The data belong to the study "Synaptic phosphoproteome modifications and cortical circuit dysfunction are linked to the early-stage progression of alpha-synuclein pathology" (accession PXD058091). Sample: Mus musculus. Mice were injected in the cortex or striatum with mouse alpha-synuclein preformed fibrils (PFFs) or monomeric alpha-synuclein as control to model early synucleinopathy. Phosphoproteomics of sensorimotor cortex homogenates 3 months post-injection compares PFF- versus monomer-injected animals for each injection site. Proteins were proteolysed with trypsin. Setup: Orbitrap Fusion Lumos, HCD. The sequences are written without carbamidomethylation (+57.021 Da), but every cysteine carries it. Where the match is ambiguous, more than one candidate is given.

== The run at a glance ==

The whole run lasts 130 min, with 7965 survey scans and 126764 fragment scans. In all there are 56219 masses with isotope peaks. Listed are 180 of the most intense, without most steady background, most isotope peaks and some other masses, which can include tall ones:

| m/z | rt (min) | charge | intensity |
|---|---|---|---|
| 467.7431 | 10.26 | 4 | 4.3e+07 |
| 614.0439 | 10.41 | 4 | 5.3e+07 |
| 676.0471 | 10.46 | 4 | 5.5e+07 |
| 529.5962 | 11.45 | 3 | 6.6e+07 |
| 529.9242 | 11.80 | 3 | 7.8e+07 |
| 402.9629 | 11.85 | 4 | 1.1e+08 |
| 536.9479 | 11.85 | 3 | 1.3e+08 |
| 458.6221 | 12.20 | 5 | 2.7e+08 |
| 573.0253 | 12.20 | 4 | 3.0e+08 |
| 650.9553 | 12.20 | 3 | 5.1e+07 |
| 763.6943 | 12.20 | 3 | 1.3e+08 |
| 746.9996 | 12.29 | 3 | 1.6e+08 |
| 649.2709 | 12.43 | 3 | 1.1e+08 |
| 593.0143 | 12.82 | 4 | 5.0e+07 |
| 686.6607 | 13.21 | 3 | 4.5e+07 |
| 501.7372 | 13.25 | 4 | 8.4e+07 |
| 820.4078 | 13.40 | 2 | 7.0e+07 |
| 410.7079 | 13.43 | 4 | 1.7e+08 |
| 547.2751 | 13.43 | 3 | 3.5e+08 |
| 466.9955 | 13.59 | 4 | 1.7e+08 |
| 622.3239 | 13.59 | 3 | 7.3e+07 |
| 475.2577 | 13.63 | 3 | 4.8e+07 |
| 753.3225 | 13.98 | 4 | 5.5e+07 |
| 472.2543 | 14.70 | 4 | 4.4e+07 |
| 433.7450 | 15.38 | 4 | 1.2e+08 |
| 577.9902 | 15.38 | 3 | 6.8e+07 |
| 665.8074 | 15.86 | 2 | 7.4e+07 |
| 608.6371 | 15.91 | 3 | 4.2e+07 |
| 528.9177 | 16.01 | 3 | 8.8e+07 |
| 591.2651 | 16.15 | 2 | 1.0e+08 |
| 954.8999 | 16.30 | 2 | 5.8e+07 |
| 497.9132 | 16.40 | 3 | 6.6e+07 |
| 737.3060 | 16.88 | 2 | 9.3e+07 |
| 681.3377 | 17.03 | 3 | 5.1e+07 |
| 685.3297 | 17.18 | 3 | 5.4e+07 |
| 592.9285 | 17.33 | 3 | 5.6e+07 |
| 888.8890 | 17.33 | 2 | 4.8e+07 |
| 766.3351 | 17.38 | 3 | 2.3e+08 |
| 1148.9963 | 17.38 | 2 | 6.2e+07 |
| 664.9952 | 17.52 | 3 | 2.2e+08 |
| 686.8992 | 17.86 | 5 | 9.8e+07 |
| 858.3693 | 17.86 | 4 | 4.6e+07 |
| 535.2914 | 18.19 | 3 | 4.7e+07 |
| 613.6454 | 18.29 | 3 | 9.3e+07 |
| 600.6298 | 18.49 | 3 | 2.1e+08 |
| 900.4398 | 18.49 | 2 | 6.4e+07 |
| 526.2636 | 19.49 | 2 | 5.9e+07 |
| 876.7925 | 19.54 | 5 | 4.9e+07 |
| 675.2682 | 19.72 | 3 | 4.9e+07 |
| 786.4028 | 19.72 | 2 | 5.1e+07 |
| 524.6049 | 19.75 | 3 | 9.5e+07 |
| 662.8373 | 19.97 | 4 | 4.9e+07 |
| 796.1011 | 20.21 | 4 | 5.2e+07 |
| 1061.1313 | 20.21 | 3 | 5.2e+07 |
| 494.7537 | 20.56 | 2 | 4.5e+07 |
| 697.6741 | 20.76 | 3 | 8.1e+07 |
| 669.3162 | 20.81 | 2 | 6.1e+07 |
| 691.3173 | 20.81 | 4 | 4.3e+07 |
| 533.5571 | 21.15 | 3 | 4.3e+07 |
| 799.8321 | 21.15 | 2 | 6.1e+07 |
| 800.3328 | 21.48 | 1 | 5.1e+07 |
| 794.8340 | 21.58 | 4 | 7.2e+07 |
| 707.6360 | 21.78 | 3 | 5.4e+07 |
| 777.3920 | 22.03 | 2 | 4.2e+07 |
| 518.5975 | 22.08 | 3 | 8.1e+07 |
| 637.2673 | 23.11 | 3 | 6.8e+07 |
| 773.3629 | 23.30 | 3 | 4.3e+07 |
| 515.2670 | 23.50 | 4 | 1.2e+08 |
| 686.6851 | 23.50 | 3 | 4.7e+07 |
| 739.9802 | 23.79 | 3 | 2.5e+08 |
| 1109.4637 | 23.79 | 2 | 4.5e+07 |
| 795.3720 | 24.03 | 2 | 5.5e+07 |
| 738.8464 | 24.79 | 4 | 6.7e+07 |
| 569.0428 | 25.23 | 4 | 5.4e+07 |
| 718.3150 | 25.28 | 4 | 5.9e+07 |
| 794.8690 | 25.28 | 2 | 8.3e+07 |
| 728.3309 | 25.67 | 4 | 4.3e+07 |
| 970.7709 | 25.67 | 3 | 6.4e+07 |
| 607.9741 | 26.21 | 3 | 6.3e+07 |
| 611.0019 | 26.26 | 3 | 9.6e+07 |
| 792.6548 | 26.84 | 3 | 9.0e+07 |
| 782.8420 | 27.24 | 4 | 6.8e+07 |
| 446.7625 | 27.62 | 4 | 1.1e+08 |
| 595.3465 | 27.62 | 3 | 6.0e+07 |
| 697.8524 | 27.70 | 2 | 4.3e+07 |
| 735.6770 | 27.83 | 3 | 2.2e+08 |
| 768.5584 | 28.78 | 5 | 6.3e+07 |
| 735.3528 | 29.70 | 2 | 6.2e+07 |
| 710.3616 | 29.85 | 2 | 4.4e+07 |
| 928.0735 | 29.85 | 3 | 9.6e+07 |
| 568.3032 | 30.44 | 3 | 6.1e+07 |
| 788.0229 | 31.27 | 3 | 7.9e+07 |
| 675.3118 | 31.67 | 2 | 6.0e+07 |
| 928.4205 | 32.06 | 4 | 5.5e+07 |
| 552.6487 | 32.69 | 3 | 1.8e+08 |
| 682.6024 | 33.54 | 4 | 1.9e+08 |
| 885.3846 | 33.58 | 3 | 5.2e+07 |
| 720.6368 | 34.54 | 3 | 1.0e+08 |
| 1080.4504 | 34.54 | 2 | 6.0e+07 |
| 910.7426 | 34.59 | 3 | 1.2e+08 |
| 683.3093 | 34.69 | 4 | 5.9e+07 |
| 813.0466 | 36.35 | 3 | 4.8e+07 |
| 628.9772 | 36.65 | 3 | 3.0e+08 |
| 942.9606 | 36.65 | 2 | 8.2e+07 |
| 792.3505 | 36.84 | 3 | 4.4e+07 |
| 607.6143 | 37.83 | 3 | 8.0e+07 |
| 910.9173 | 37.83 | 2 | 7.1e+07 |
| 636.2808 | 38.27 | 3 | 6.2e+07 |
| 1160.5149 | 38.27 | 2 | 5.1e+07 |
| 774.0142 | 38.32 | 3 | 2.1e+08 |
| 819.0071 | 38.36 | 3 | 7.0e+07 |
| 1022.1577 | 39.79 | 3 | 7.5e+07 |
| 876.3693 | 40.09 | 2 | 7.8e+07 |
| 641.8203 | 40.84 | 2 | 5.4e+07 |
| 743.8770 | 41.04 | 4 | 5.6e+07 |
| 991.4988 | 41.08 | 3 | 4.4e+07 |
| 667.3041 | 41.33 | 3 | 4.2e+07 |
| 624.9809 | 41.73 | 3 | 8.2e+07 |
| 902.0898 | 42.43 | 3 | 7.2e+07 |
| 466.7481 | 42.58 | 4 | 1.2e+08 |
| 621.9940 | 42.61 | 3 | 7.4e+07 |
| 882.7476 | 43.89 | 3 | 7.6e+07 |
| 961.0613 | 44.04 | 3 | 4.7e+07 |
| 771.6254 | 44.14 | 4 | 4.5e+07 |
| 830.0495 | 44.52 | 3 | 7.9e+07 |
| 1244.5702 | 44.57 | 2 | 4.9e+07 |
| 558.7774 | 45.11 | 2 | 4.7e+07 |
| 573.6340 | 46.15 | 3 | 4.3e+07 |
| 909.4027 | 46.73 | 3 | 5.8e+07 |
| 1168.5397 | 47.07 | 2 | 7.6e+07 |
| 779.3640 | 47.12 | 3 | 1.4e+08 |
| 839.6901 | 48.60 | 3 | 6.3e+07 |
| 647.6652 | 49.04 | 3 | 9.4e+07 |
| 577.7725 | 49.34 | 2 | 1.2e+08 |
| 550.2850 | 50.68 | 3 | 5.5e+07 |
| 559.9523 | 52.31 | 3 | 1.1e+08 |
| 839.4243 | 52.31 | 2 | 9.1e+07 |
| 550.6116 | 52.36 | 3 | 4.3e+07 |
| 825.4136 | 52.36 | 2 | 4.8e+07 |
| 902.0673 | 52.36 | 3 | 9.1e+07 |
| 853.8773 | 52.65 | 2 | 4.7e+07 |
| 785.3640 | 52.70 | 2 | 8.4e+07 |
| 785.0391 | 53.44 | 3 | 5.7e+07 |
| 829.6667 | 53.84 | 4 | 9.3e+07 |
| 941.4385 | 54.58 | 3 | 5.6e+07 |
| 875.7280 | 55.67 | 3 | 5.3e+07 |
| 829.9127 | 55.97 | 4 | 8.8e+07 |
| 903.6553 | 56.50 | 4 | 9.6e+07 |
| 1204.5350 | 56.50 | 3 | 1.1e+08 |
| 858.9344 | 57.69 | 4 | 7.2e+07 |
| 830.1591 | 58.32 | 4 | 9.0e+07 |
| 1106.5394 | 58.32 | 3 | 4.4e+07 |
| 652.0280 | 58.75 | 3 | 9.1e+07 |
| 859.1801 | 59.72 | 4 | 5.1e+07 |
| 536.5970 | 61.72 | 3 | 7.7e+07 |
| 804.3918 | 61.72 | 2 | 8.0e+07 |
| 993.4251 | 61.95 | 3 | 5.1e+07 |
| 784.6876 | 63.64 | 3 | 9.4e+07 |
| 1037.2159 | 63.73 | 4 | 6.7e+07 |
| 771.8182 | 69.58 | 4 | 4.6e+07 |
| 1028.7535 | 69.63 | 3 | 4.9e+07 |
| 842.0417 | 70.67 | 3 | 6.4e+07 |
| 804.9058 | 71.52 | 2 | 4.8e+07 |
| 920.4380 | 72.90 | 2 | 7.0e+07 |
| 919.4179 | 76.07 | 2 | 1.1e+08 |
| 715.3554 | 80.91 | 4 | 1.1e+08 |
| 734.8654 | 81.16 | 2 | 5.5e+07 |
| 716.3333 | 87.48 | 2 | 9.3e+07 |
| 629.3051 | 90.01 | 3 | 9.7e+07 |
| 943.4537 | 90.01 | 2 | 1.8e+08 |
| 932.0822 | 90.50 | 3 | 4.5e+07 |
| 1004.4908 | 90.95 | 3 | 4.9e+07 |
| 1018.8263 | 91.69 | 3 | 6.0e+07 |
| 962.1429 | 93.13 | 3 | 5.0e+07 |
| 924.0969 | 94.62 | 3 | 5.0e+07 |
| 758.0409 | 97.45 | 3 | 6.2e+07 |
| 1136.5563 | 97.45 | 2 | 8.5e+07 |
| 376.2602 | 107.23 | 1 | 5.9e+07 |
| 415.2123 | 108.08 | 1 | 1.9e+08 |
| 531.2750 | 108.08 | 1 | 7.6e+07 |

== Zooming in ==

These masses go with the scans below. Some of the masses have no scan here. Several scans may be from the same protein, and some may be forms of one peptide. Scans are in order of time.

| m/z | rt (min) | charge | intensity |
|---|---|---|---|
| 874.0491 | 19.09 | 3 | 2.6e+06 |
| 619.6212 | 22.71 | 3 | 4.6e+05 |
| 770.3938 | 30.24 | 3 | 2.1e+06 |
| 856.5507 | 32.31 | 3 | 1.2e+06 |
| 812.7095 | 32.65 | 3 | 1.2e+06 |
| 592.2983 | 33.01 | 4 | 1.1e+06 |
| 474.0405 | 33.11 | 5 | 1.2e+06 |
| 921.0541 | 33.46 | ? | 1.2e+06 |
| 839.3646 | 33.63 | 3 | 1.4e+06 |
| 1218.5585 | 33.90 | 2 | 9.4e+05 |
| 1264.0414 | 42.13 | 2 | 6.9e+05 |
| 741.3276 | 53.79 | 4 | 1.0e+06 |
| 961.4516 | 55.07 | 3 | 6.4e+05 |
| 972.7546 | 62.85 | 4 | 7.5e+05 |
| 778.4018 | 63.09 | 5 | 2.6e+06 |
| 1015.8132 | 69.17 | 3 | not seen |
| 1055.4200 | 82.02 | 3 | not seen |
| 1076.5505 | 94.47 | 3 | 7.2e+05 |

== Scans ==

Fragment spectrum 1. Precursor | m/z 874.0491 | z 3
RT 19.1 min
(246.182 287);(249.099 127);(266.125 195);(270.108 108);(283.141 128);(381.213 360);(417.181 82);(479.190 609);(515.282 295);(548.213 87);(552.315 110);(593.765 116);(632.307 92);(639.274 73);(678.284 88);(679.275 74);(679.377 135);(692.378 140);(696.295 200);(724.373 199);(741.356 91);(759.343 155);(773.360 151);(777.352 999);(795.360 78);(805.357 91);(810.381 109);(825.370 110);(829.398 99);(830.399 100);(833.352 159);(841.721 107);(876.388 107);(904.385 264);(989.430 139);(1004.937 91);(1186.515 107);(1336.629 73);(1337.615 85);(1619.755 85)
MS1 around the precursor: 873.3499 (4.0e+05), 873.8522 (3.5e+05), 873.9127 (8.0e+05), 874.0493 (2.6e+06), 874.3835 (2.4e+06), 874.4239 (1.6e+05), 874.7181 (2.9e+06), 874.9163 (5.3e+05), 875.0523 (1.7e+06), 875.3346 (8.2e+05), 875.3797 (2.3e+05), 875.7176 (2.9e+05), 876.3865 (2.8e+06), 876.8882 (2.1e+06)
Possible sequences:
1. HQEETAHAPGQPLHCSTGS(ph)PGDVK, 60%
2. HQEETAHAPGQPLHCS(ph)TGSPGDVK, 20%
3. HQEETAHAPGQPLHCST(ph)GSPGDVK, 10%
Peaks accounted for (top candidate):
* 246.182 = y2 +VK
* 515.282 = y5 +PGD
* 266.125 = b2 +HQ
* 696.295 = b6
* 833.352 = b7 +H
* 417.181 = b7++
* 904.385 = b8 +A
* 1186.515 = b11 +PGQ
* 593.765 = b11++
* 829.398 = y9-H3PO4
* 989.430 = y10-H3PO4
* 1336.629 = y13-H3PO4
* 249.099 = b2-NH3
* 678.284 = b6-H2O
* 805.357 = a7
* 270.108 = PGD internal
* 283.141 = PGQ internal
* 830.399 = y9-H3PO4 isotope

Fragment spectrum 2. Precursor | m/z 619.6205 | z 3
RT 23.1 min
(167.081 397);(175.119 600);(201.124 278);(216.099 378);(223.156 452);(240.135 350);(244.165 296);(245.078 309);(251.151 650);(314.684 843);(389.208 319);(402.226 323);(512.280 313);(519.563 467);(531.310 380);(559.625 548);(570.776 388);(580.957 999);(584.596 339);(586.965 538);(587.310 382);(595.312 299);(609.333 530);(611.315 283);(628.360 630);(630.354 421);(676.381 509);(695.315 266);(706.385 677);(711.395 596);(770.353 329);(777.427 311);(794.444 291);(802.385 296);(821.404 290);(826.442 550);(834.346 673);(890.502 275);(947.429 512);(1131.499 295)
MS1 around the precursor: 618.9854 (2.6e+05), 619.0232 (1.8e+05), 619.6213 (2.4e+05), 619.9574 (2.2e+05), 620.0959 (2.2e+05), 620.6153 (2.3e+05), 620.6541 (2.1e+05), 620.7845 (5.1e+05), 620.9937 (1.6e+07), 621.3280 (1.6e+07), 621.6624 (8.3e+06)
Possible sequences:
1. RQEM(ox)ESGITT(ph)PPKMR, 90%
Peaks accounted for:
* 175.119 = y1 +R
* 531.310 = y4 +PKM
* 628.360 = y5 +P
* 314.684 = y5++
* 834.346 = b7
* 947.429 = b8 +I
* 711.395 = y6-H3PO4
* 1131.499 = b10-H3PO4
* 586.965 = prec-H3PO4+++

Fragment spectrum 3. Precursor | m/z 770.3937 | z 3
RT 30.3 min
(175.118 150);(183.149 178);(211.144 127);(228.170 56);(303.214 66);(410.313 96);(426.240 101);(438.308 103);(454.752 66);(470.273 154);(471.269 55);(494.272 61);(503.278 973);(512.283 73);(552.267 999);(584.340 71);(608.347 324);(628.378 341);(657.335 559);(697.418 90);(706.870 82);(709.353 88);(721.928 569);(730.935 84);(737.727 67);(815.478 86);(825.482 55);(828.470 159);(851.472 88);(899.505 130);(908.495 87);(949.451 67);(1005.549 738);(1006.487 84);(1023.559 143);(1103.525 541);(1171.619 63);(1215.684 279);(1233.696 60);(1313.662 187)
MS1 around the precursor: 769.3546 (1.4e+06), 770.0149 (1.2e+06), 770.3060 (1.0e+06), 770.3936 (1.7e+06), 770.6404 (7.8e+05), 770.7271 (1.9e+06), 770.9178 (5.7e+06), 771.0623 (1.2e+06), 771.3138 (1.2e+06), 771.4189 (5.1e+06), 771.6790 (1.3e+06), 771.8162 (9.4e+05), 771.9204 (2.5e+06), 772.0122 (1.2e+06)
Possible sequences:
1. KAAAELLQSQGSQAGGS(ph)QTLKR, 80%
2. KAAAELLQSQGSQAGGSQT(ph)LKR, 10%
Peaks accounted for (top candidate):
* 175.118 = y1 +R
* 303.214 = y2 +K
* 584.340 = b6
* 697.418 = b7 +L
* 825.482 = b8 +Q
* 628.378 = y5-NH3
* 828.470 = y8-H3PO4
* 899.505 = y9-H3PO4
* 1171.619 = y12-H3PO4
* 737.727 = prec-H3PO4+++

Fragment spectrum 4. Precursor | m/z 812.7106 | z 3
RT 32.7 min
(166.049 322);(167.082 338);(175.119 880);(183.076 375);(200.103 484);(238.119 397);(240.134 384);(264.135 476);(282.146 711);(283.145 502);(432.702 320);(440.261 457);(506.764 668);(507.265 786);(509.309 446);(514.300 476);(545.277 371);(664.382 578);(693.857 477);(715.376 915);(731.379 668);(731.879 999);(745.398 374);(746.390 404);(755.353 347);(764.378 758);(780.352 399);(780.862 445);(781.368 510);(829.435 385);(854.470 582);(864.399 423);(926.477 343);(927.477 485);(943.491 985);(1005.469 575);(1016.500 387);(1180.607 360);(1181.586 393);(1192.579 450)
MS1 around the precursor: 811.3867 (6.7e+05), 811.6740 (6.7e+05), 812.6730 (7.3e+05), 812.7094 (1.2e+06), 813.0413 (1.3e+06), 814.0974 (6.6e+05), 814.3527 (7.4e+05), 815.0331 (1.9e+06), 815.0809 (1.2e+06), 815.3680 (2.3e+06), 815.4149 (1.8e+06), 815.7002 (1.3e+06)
Possible sequences:
1. AAPTTSSSSSPPSPAS(ph)PTSLNQGAR, 85%
Peaks accounted for:
* 175.119 = y1 +R
* 545.277 = y5
* 745.398 = y7 +SL
* 943.491 = y9 +PT
* 780.352 = y15++
* 240.134 = b3 +AAP
* 926.477 = y9-NH3
* 506.764 = y10-H3PO4++
* 1180.607 = y12-H3PO4
* 731.379 = y15-H3PO4++
* 264.135 = SPP-H2O internal
* 282.146 = SPP internal
* 507.265 = y10-H3PO4++ isotope
* 731.879 = y15-H3PO4++ isotope

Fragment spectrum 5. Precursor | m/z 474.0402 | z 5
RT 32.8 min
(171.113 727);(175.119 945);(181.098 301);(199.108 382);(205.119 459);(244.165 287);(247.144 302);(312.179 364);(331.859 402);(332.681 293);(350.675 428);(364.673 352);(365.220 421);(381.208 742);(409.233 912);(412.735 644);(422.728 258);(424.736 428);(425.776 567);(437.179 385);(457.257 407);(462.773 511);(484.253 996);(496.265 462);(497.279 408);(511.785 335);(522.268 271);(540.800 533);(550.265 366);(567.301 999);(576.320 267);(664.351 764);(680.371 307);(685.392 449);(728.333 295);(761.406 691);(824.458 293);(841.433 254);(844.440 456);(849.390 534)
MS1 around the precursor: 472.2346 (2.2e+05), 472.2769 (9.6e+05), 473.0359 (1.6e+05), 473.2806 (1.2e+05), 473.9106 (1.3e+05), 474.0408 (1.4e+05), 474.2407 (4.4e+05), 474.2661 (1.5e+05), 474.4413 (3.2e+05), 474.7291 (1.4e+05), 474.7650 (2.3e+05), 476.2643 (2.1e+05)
Possible sequences:
1. KYPDSHLPTLGSKT(ph)PPASPHR, 95%
Peaks accounted for:
* 175.119 = y1 +R
* 312.179 = y2 +H
* 409.233 = y3 +P
* 205.119 = y3++
* 496.265 = y4 +S
* 567.301 = y5 +A
* 664.351 = y6 +P
* 332.681 = y6++
* 761.406 = y7 +P
* 381.208 = y7++
* 728.333 = b6
* 364.673 = b6++
* 841.433 = b7 +L
* 844.440 = y8-H3PO4
* 422.728 = y8-H3PO4++
* 171.113 = LG internal
* 181.098 = PT-H2O internal
* 199.108 = PT internal
* 437.179 = PDSH internal
* 550.265 = PDSHL internal

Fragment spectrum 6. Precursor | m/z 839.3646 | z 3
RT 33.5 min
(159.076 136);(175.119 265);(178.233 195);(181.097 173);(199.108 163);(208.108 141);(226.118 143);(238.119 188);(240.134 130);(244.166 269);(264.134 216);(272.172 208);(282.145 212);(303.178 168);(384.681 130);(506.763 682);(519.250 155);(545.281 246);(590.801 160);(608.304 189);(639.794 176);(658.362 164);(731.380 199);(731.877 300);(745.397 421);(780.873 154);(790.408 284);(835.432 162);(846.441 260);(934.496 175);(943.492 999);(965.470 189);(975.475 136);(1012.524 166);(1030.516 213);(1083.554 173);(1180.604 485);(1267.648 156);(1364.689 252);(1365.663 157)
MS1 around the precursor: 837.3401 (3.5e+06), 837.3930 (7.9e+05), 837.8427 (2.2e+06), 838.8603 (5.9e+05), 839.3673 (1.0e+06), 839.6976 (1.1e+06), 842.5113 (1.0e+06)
Possible sequences:
1. AAPTTSSSSS(ph)PPSPAS(ph)PTSLNQGAR, 40%
2. AAPTTS(ph)SSSSPPSPAS(ph)PTSLNQGAR, 15%
3. AAPTTSS(ph)SSSPPSPAS(ph)PTSLNQGAR, 10%
4. AAPTTSSS(ph)SSPPSPAS(ph)PTSLNQGAR, 10%
Peaks accounted for (top candidate):
* 175.119 = y1 +R
* 303.178 = y3 +GA
* 545.281 = y5 +NQ
* 658.362 = y6 +L
* 745.397 = y7 +S
* 846.441 = y8 +T
* 943.492 = y9 +P
* 639.794 = y12++ +PAS(ph)
* 240.134 = b3 +AAP
* 1012.524 = y10-H3PO4
* 506.763 = y10-H3PO4++
* 1083.554 = y11-H3PO4
* 1180.604 = y12-H3PO4
* 590.801 = y12-H3PO4++
* 1267.648 = y13-H3PO4
* 1364.689 = y14-H3PO4
* 731.380 = y15-H3PO4++
* 181.097 = PT-H2O internal
* 199.108 = PT internal
* 264.134 = PPS-H2O internal
* 282.145 = PPS internal
* 731.877 = y15-H3PO4++ isotope

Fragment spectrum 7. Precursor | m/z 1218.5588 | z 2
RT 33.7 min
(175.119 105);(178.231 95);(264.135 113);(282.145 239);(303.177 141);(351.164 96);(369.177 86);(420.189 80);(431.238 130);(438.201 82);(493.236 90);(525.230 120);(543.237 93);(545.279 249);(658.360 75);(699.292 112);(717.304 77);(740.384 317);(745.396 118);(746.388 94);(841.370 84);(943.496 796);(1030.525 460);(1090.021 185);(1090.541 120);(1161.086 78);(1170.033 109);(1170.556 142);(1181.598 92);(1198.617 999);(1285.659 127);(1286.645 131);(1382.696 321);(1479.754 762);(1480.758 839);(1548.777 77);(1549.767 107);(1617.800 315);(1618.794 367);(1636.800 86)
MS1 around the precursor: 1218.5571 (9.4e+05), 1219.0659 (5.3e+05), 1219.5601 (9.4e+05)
Same neutral mass as scan 4, in a different charge state. A modification may sit on another residue here, which would move the fragments between the two sites. The peaks in common include scan 4's y1, y5, y7 and y9.
Possible sequences:
1. AAPTTSSSSS(ph)PPSPASPTSLNQGAR, 60%
2. AAPTTS(ph)SSSSPPSPASPTSLNQGAR, 10%
3. AAPTTSS(ph)SSSPPSPASPTSLNQGAR, 10%
4. AAPTTSSS(ph)SSPPSPASPTSLNQGAR, 5%
Peaks accounted for (top candidate):
* 175.119 = y1 +R
* 303.177 = y3 +GA
* 431.238 = y4 +Q
* 545.279 = y5 +N
* 658.360 = y6 +L
* 745.396 = y7 +S
* 943.496 = y9 +PT
* 1030.525 = y10 +S
* 1198.617 = y12 +PA
* 1285.659 = y13 +S
* 1382.696 = y14 +P
* 1479.754 = y15 +P
* 740.384 = y15++
* 1181.598 = y12-NH3
* 1548.777 = y16-H3PO4
* 264.135 = PPS-H2O internal
* 282.145 = PPS internal
* 1480.758 = y15 isotope

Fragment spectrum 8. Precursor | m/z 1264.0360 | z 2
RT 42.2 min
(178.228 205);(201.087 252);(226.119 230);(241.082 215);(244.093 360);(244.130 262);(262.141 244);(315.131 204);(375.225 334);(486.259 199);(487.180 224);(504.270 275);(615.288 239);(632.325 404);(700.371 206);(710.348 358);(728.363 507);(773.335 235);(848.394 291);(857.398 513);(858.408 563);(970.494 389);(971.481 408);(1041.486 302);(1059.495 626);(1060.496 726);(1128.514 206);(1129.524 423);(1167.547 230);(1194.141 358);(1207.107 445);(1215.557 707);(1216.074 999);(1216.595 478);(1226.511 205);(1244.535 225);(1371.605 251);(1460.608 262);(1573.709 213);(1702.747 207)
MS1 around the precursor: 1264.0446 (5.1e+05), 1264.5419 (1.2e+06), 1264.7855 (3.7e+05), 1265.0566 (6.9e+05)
Possible sequences:
1. GDAAGDKLELSEDS(ph)PNSEQELDK, 85%
Peaks accounted for:
* 262.141 = y2 +DK
* 375.225 = y3 +L
* 504.270 = y4 +E
* 632.325 = y5 +Q
* 848.394 = y7 +SE
* 1059.495 = y9 +PN
* 1226.511 = y10 +S(ph)
* 244.093 = b3 +GDA
* 315.131 = b4 +A
* 487.180 = b6 +GD
* 728.363 = b8 +KL
* 857.398 = b9 +E
* 970.494 = b10 +L
* 244.130 = y2-H2O
* 486.259 = y4-H2O
* 615.288 = y5-NH3
* 1041.486 = y9-H2O
* 1128.514 = y10-H3PO4
* 710.348 = b8-H2O
* 858.408 = b9 isotope
* 1060.496 = y9 isotope

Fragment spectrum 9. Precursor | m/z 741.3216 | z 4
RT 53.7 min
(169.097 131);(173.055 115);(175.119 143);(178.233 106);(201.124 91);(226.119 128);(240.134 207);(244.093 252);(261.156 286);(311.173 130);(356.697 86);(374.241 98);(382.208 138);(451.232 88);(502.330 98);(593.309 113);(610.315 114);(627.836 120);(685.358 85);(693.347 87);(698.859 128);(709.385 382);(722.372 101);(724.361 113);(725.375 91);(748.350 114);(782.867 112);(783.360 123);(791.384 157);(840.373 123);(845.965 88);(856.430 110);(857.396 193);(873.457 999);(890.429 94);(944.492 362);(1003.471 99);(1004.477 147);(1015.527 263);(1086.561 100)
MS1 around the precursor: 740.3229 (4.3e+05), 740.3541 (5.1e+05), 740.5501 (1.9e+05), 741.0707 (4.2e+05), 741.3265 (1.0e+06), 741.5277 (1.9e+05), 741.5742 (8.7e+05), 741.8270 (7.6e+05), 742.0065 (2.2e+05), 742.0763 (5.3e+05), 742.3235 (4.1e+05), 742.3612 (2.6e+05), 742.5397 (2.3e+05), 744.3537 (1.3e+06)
Possible sequences:
1. GDAAGDKLELSEDS(ph)PNS(ph)EQELDKIGGK, 70%
2. GDAAGDKLELS(ph)EDSPNS(ph)EQELDKIGGK, 20%
Peaks accounted for (top candidate):
* 261.156 = y3 +GGK
* 374.241 = y4 +I
* 502.330 = y5 +K
* 173.055 = b2 +GD
* 244.093 = b3 +A
* 857.396 = b9
* 593.309 = y11-H3PO4++
* 698.859 = y13-H3PO4++
* 840.373 = b9-NH3

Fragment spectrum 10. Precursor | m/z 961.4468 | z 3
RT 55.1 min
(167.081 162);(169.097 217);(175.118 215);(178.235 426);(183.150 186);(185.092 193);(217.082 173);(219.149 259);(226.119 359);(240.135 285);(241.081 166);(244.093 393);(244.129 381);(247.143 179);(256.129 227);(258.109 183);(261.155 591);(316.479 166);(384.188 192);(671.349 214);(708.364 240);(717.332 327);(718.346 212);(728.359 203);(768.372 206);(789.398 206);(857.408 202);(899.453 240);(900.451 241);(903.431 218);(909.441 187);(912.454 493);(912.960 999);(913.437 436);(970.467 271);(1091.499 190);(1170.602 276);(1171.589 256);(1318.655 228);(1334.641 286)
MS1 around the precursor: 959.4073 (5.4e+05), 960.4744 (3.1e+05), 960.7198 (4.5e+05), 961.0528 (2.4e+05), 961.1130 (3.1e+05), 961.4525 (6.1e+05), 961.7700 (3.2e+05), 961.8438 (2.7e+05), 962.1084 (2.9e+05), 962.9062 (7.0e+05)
Possible sequences:
1. GDAAGDKLELSEDS(ph)PNSEQELDKIGGK, 35%
2. GDAAGDKLELSEDSPNS(ph)EQELDKIGGK, 15%
3. GDAAGDKLELS(ph)EDSPNSEQELDKIGGK, 5%
Peaks accounted for (top candidate):
* 261.155 = y3 +GGK
* 244.093 = b3 +GDA
* 728.359 = b8
* 857.408 = b9 +E
* 970.467 = b10 +L
* 244.129 = y3-NH3

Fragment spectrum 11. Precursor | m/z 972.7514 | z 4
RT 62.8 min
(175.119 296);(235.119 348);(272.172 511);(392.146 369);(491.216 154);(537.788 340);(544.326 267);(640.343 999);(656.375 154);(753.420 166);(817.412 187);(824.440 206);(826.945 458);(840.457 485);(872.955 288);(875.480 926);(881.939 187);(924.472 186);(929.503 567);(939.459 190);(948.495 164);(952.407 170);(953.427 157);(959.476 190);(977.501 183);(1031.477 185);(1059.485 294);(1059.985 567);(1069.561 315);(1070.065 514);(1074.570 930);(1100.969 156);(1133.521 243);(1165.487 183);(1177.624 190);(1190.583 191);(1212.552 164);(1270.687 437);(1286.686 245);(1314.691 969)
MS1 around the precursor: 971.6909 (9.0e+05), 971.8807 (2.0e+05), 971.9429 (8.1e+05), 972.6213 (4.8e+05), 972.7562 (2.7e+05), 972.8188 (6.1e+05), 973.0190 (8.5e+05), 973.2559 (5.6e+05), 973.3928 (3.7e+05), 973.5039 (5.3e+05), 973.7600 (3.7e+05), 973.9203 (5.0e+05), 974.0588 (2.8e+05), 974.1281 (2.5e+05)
Possible sequences:
1. GDGLVAPRPGSVAHPPHVIPNS(ph)PPSTPVPHSLPPSPSR, 90%
Peaks accounted for:
* 175.119 = y1 +R
* 640.343 = y6
* 753.420 = y7 +L
* 840.457 = y8 +S
* 977.501 = y9 +H
* 1074.570 = y10 +P
* 537.788 = y10++
* 1270.687 = y12 +PV
* 826.945 = y16++
* 1190.583 = y22++
* 1177.624 = b13
* 1314.691 = b14 +H
* 872.955 = b18++
* 929.503 = b19++ +I
* 1069.561 = b22-H3PO4++
* 1286.686 = a14
* 235.119 = HP internal
* 544.326 = PPHVI internal
* 1070.065 = b22-H3PO4++ isotope

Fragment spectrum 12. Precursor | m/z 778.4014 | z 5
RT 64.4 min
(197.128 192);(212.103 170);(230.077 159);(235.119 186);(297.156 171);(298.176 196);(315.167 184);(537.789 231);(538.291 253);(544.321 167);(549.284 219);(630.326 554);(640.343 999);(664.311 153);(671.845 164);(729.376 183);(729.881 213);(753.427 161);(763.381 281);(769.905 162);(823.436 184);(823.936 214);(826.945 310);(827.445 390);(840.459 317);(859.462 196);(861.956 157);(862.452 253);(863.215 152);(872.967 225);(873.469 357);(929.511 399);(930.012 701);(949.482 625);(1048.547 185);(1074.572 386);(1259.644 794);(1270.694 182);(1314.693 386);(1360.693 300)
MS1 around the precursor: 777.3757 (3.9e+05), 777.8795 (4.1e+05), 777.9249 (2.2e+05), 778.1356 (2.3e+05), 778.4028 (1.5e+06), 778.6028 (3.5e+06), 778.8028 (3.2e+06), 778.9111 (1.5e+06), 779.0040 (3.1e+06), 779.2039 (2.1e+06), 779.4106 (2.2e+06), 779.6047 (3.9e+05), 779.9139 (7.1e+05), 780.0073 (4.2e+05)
Same neutral mass as scan 11, at another charge, but 2 min later. Shared peaks include that scan's b19++, y6, y7, y8, y10, y10++, y12 and y16++.
Possible sequences:
1. GDGLVAPRPGSVAHPPHVIPNS(ph)PPSTPVPHSLPPSPSR, 85%
Peaks accounted for:
* 640.343 = y6
* 753.427 = y7 +L
* 840.459 = y8 +S
* 1074.572 = y10 +PH
* 537.789 = y10++
* 1270.694 = y12 +PV
* 826.945 = y16++
* 230.077 = b3 +GDG
* 1314.693 = b14
* 823.436 = b17++ +PPH
* 872.967 = b18++ +V
* 929.511 = b19++ +I
* 769.905 = y15-NH3++
* 315.167 = GSVA internal
* 538.291 = y10++ isotope
* 823.936 = b17++ isotope
* 827.445 = y16++ isotope
* 873.469 = b18++ isotope
* 930.012 = b19++ isotope
Probable second peptide in the scan: VPTPNVSVVDLTCR [z=2] - b2 197.128, b3 298.176, y4 549.284, y5 664.311, y6 763.381, y7 862.452, y8 949.482, y9 1048.547, y11 1259.644, y12 1360.693

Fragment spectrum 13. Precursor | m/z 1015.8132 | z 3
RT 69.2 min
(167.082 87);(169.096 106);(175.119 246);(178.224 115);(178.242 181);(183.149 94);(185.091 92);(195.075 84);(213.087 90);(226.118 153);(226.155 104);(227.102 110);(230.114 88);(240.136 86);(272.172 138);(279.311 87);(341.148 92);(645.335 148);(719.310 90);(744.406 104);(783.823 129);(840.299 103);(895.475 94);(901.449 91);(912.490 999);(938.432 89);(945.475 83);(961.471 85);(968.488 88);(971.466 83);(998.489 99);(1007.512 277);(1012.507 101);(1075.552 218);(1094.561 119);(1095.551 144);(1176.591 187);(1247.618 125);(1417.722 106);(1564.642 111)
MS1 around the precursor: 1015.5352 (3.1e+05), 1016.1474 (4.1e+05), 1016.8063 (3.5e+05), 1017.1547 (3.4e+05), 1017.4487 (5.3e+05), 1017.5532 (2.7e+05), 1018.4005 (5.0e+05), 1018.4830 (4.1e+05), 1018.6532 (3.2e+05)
Possible sequences:
1. ETQPWSS(ph)PKGSEGYLAATYPAVGQTSPR, 50%
2. ETQPWS(ph)SPKGSEGYLAATYPAVGQTSPR, 15%
3. ETQPWSSPKGS(ph)EGYLAATYPAVGQTSPR, 10%
4. ETQPWSSPKGSEGY(ph)LAATYPAVGQTSPR, 5%
Peaks accounted for (top candidate):
* 175.119 = y1 +R
* 272.172 = y2 +P
* 645.335 = y6
* 744.406 = y7 +V
* 912.490 = y9 +PA
* 1075.552 = y10 +Y
* 1176.591 = y11 +T
* 1247.618 = y12 +A
* 895.475 = y9-NH3
* 213.087 = b2-H2O
* 341.148 = b3-H2O
* 167.082 = SP-H2O internal
* 169.096 = PA internal
* 185.091 = SP internal
* 226.118 = QP internal
* 226.155 = PK internal
* 230.114 = TQ internal

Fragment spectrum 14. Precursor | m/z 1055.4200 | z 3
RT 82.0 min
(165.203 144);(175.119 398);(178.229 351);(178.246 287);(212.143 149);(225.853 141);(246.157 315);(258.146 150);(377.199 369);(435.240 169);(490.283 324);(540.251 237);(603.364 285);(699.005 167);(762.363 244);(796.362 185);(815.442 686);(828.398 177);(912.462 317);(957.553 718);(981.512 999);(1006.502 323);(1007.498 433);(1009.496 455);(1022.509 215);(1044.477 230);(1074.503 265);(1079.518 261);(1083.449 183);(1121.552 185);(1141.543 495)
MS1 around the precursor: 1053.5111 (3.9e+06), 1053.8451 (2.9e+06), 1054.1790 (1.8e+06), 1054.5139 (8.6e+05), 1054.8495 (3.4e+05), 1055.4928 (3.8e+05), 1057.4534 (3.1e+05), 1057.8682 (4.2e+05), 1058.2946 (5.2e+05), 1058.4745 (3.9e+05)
Possible sequences:
1. DMPHPLAGSSS(ph)EEAVGGDST(ph)PS(ph)PDLLMAR, 10%
2. DMPHPLAGSS(ph)SEEAVGGDST(ph)PS(ph)PDLLMAR, 10%
3. DMPHPLAGS(ph)SSEEAVGGDST(ph)PS(ph)PDLLMAR, 10%
4. DMPHPLAGSSS(ph)EEAVGGDS(ph)TPS(ph)PDLLMAR, 10%
Peaks accounted for (top candidate):
* 175.119 = y1 +R
* 246.157 = y2 +A
* 377.199 = y3 +M
* 490.283 = y4 +L
* 603.364 = y5 +L
* 815.442 = y7 +PD
* 540.251 = y9++ +PS(ph)
* 762.363 = b7
* 981.512 = y9-H3PO4

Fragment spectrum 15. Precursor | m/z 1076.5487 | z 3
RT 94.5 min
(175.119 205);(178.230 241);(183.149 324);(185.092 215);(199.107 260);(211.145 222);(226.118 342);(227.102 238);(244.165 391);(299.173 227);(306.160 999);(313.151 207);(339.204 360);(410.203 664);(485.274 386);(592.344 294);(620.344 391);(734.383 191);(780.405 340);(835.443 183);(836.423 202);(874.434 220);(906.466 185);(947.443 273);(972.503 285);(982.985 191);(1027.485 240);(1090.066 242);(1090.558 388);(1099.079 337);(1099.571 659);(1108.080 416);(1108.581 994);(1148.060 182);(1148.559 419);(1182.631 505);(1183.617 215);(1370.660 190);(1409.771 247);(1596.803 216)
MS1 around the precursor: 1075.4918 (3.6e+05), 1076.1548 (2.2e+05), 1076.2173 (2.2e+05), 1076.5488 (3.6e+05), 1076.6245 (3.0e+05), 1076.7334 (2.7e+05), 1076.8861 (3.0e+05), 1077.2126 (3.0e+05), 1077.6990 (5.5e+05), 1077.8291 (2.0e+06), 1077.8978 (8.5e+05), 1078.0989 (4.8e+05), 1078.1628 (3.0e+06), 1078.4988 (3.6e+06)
Possible sequences:
1. VLGSVEFSLPPSQPLPAGTS(ph)PIHTSLLDMR at M+1, 50%
2. VLGSVEFSLPPSQPLPAGT(ph)SPIHTSLLDMR at M+1, 5%
Peaks accounted for (top candidate):
* 175.119 = y1 +R
* 306.160 = y2 +M
* 734.383 = y6
* 835.443 = y7 +T
* 972.503 = y8 +H
* 1182.631 = y10 +PI
* 1148.060 = y21++
* 1099.079 = y21-H3PO4++
* 339.204 = b4-H2O
* 226.118 = PAG internal
* 313.151 = PSQ internal
* 410.203 = PPSQ internal
* 620.344 = PPSQPL internal
* 1148.559 = y21++ isotope

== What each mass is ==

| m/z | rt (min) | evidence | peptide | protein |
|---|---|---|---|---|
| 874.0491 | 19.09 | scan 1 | HQEETAHAPGQPLHCSTGS(ph)PGDVK (site uncertain) | Skt |
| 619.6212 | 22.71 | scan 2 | RQEM(ox)ESGITT(ph)PPKMR | Nf1 |
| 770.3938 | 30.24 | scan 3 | KAAAELLQSQGSQAGGS(ph)QTLKR (site uncertain) | Septin6 |
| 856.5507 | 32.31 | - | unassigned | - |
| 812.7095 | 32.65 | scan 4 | AAPTTSSSSSPPSPAS(ph)PTSLNQGAR | Skt |
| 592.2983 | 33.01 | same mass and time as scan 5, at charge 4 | KYPDSHLPTLGSKT(ph)PPASPHR | Skt |
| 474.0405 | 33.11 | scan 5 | KYPDSHLPTLGSKT(ph)PPASPHR | Skt |
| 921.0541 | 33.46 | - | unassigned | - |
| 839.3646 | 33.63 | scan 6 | AAPTTSSSSS(ph)PPSPAS(ph)PTSLNQGAR (only a guess) | Skt, if the peptide is right |
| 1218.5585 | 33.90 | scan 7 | AAPTTSSSSS(ph)PPSPASPTSLNQGAR (site uncertain) | Skt |
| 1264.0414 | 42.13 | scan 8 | GDAAGDKLELSEDS(ph)PNSEQELDK | Skt |
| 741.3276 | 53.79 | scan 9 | GDAAGDKLELSEDS(ph)PNS(ph)EQELDKIGGK (site uncertain) | Skt |
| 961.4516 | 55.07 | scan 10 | GDAAGDKLELSEDS(ph)PNSEQELDKIGGK (only a guess) | Skt, if the peptide is right |
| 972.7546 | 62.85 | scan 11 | GDGLVAPRPGSVAHPPHVIPNS(ph)PPSTPVPHSLPPSPSR | Skt |
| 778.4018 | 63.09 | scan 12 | GDGLVAPRPGSVAHPPHVIPNS(ph)PPSTPVPHSLPPSPSR | Skt |
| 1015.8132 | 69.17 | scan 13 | ETQPWSS(ph)PKGSEGYLAATYPAVGQTSPR (site uncertain) | Nf1 |
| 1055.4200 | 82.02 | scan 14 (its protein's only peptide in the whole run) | DMPHPLAGSSS(ph)EEAVGGDST(ph)PS(ph)PDLLMAR (only a guess) | Snx30, if the peptide is right (rests on one peptide) |
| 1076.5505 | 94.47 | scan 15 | VLGSVEFSLPPSQPLPAGTS(ph)PIHTSLLDMR at M+1 (only a guess) | Skt, if the peptide is right |

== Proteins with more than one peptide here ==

- Scans 1, 4, 5, 7, 8, 9, 11 and 12: 6 peptides of Sickle tail protein (Skt, A2AQ25). These scans cover residues 292-329, 457-477, 851-874, 1022-1048 and 1890-1914 of its 1946 residues. Scans 6, 10 and 15 may belong here too.
- Scans 2 and 13: 2 peptides of Neurofibromin (Nf1, Q04690). These scans cover residues 2492-2519 and 2558-2572 of its 2841 residues.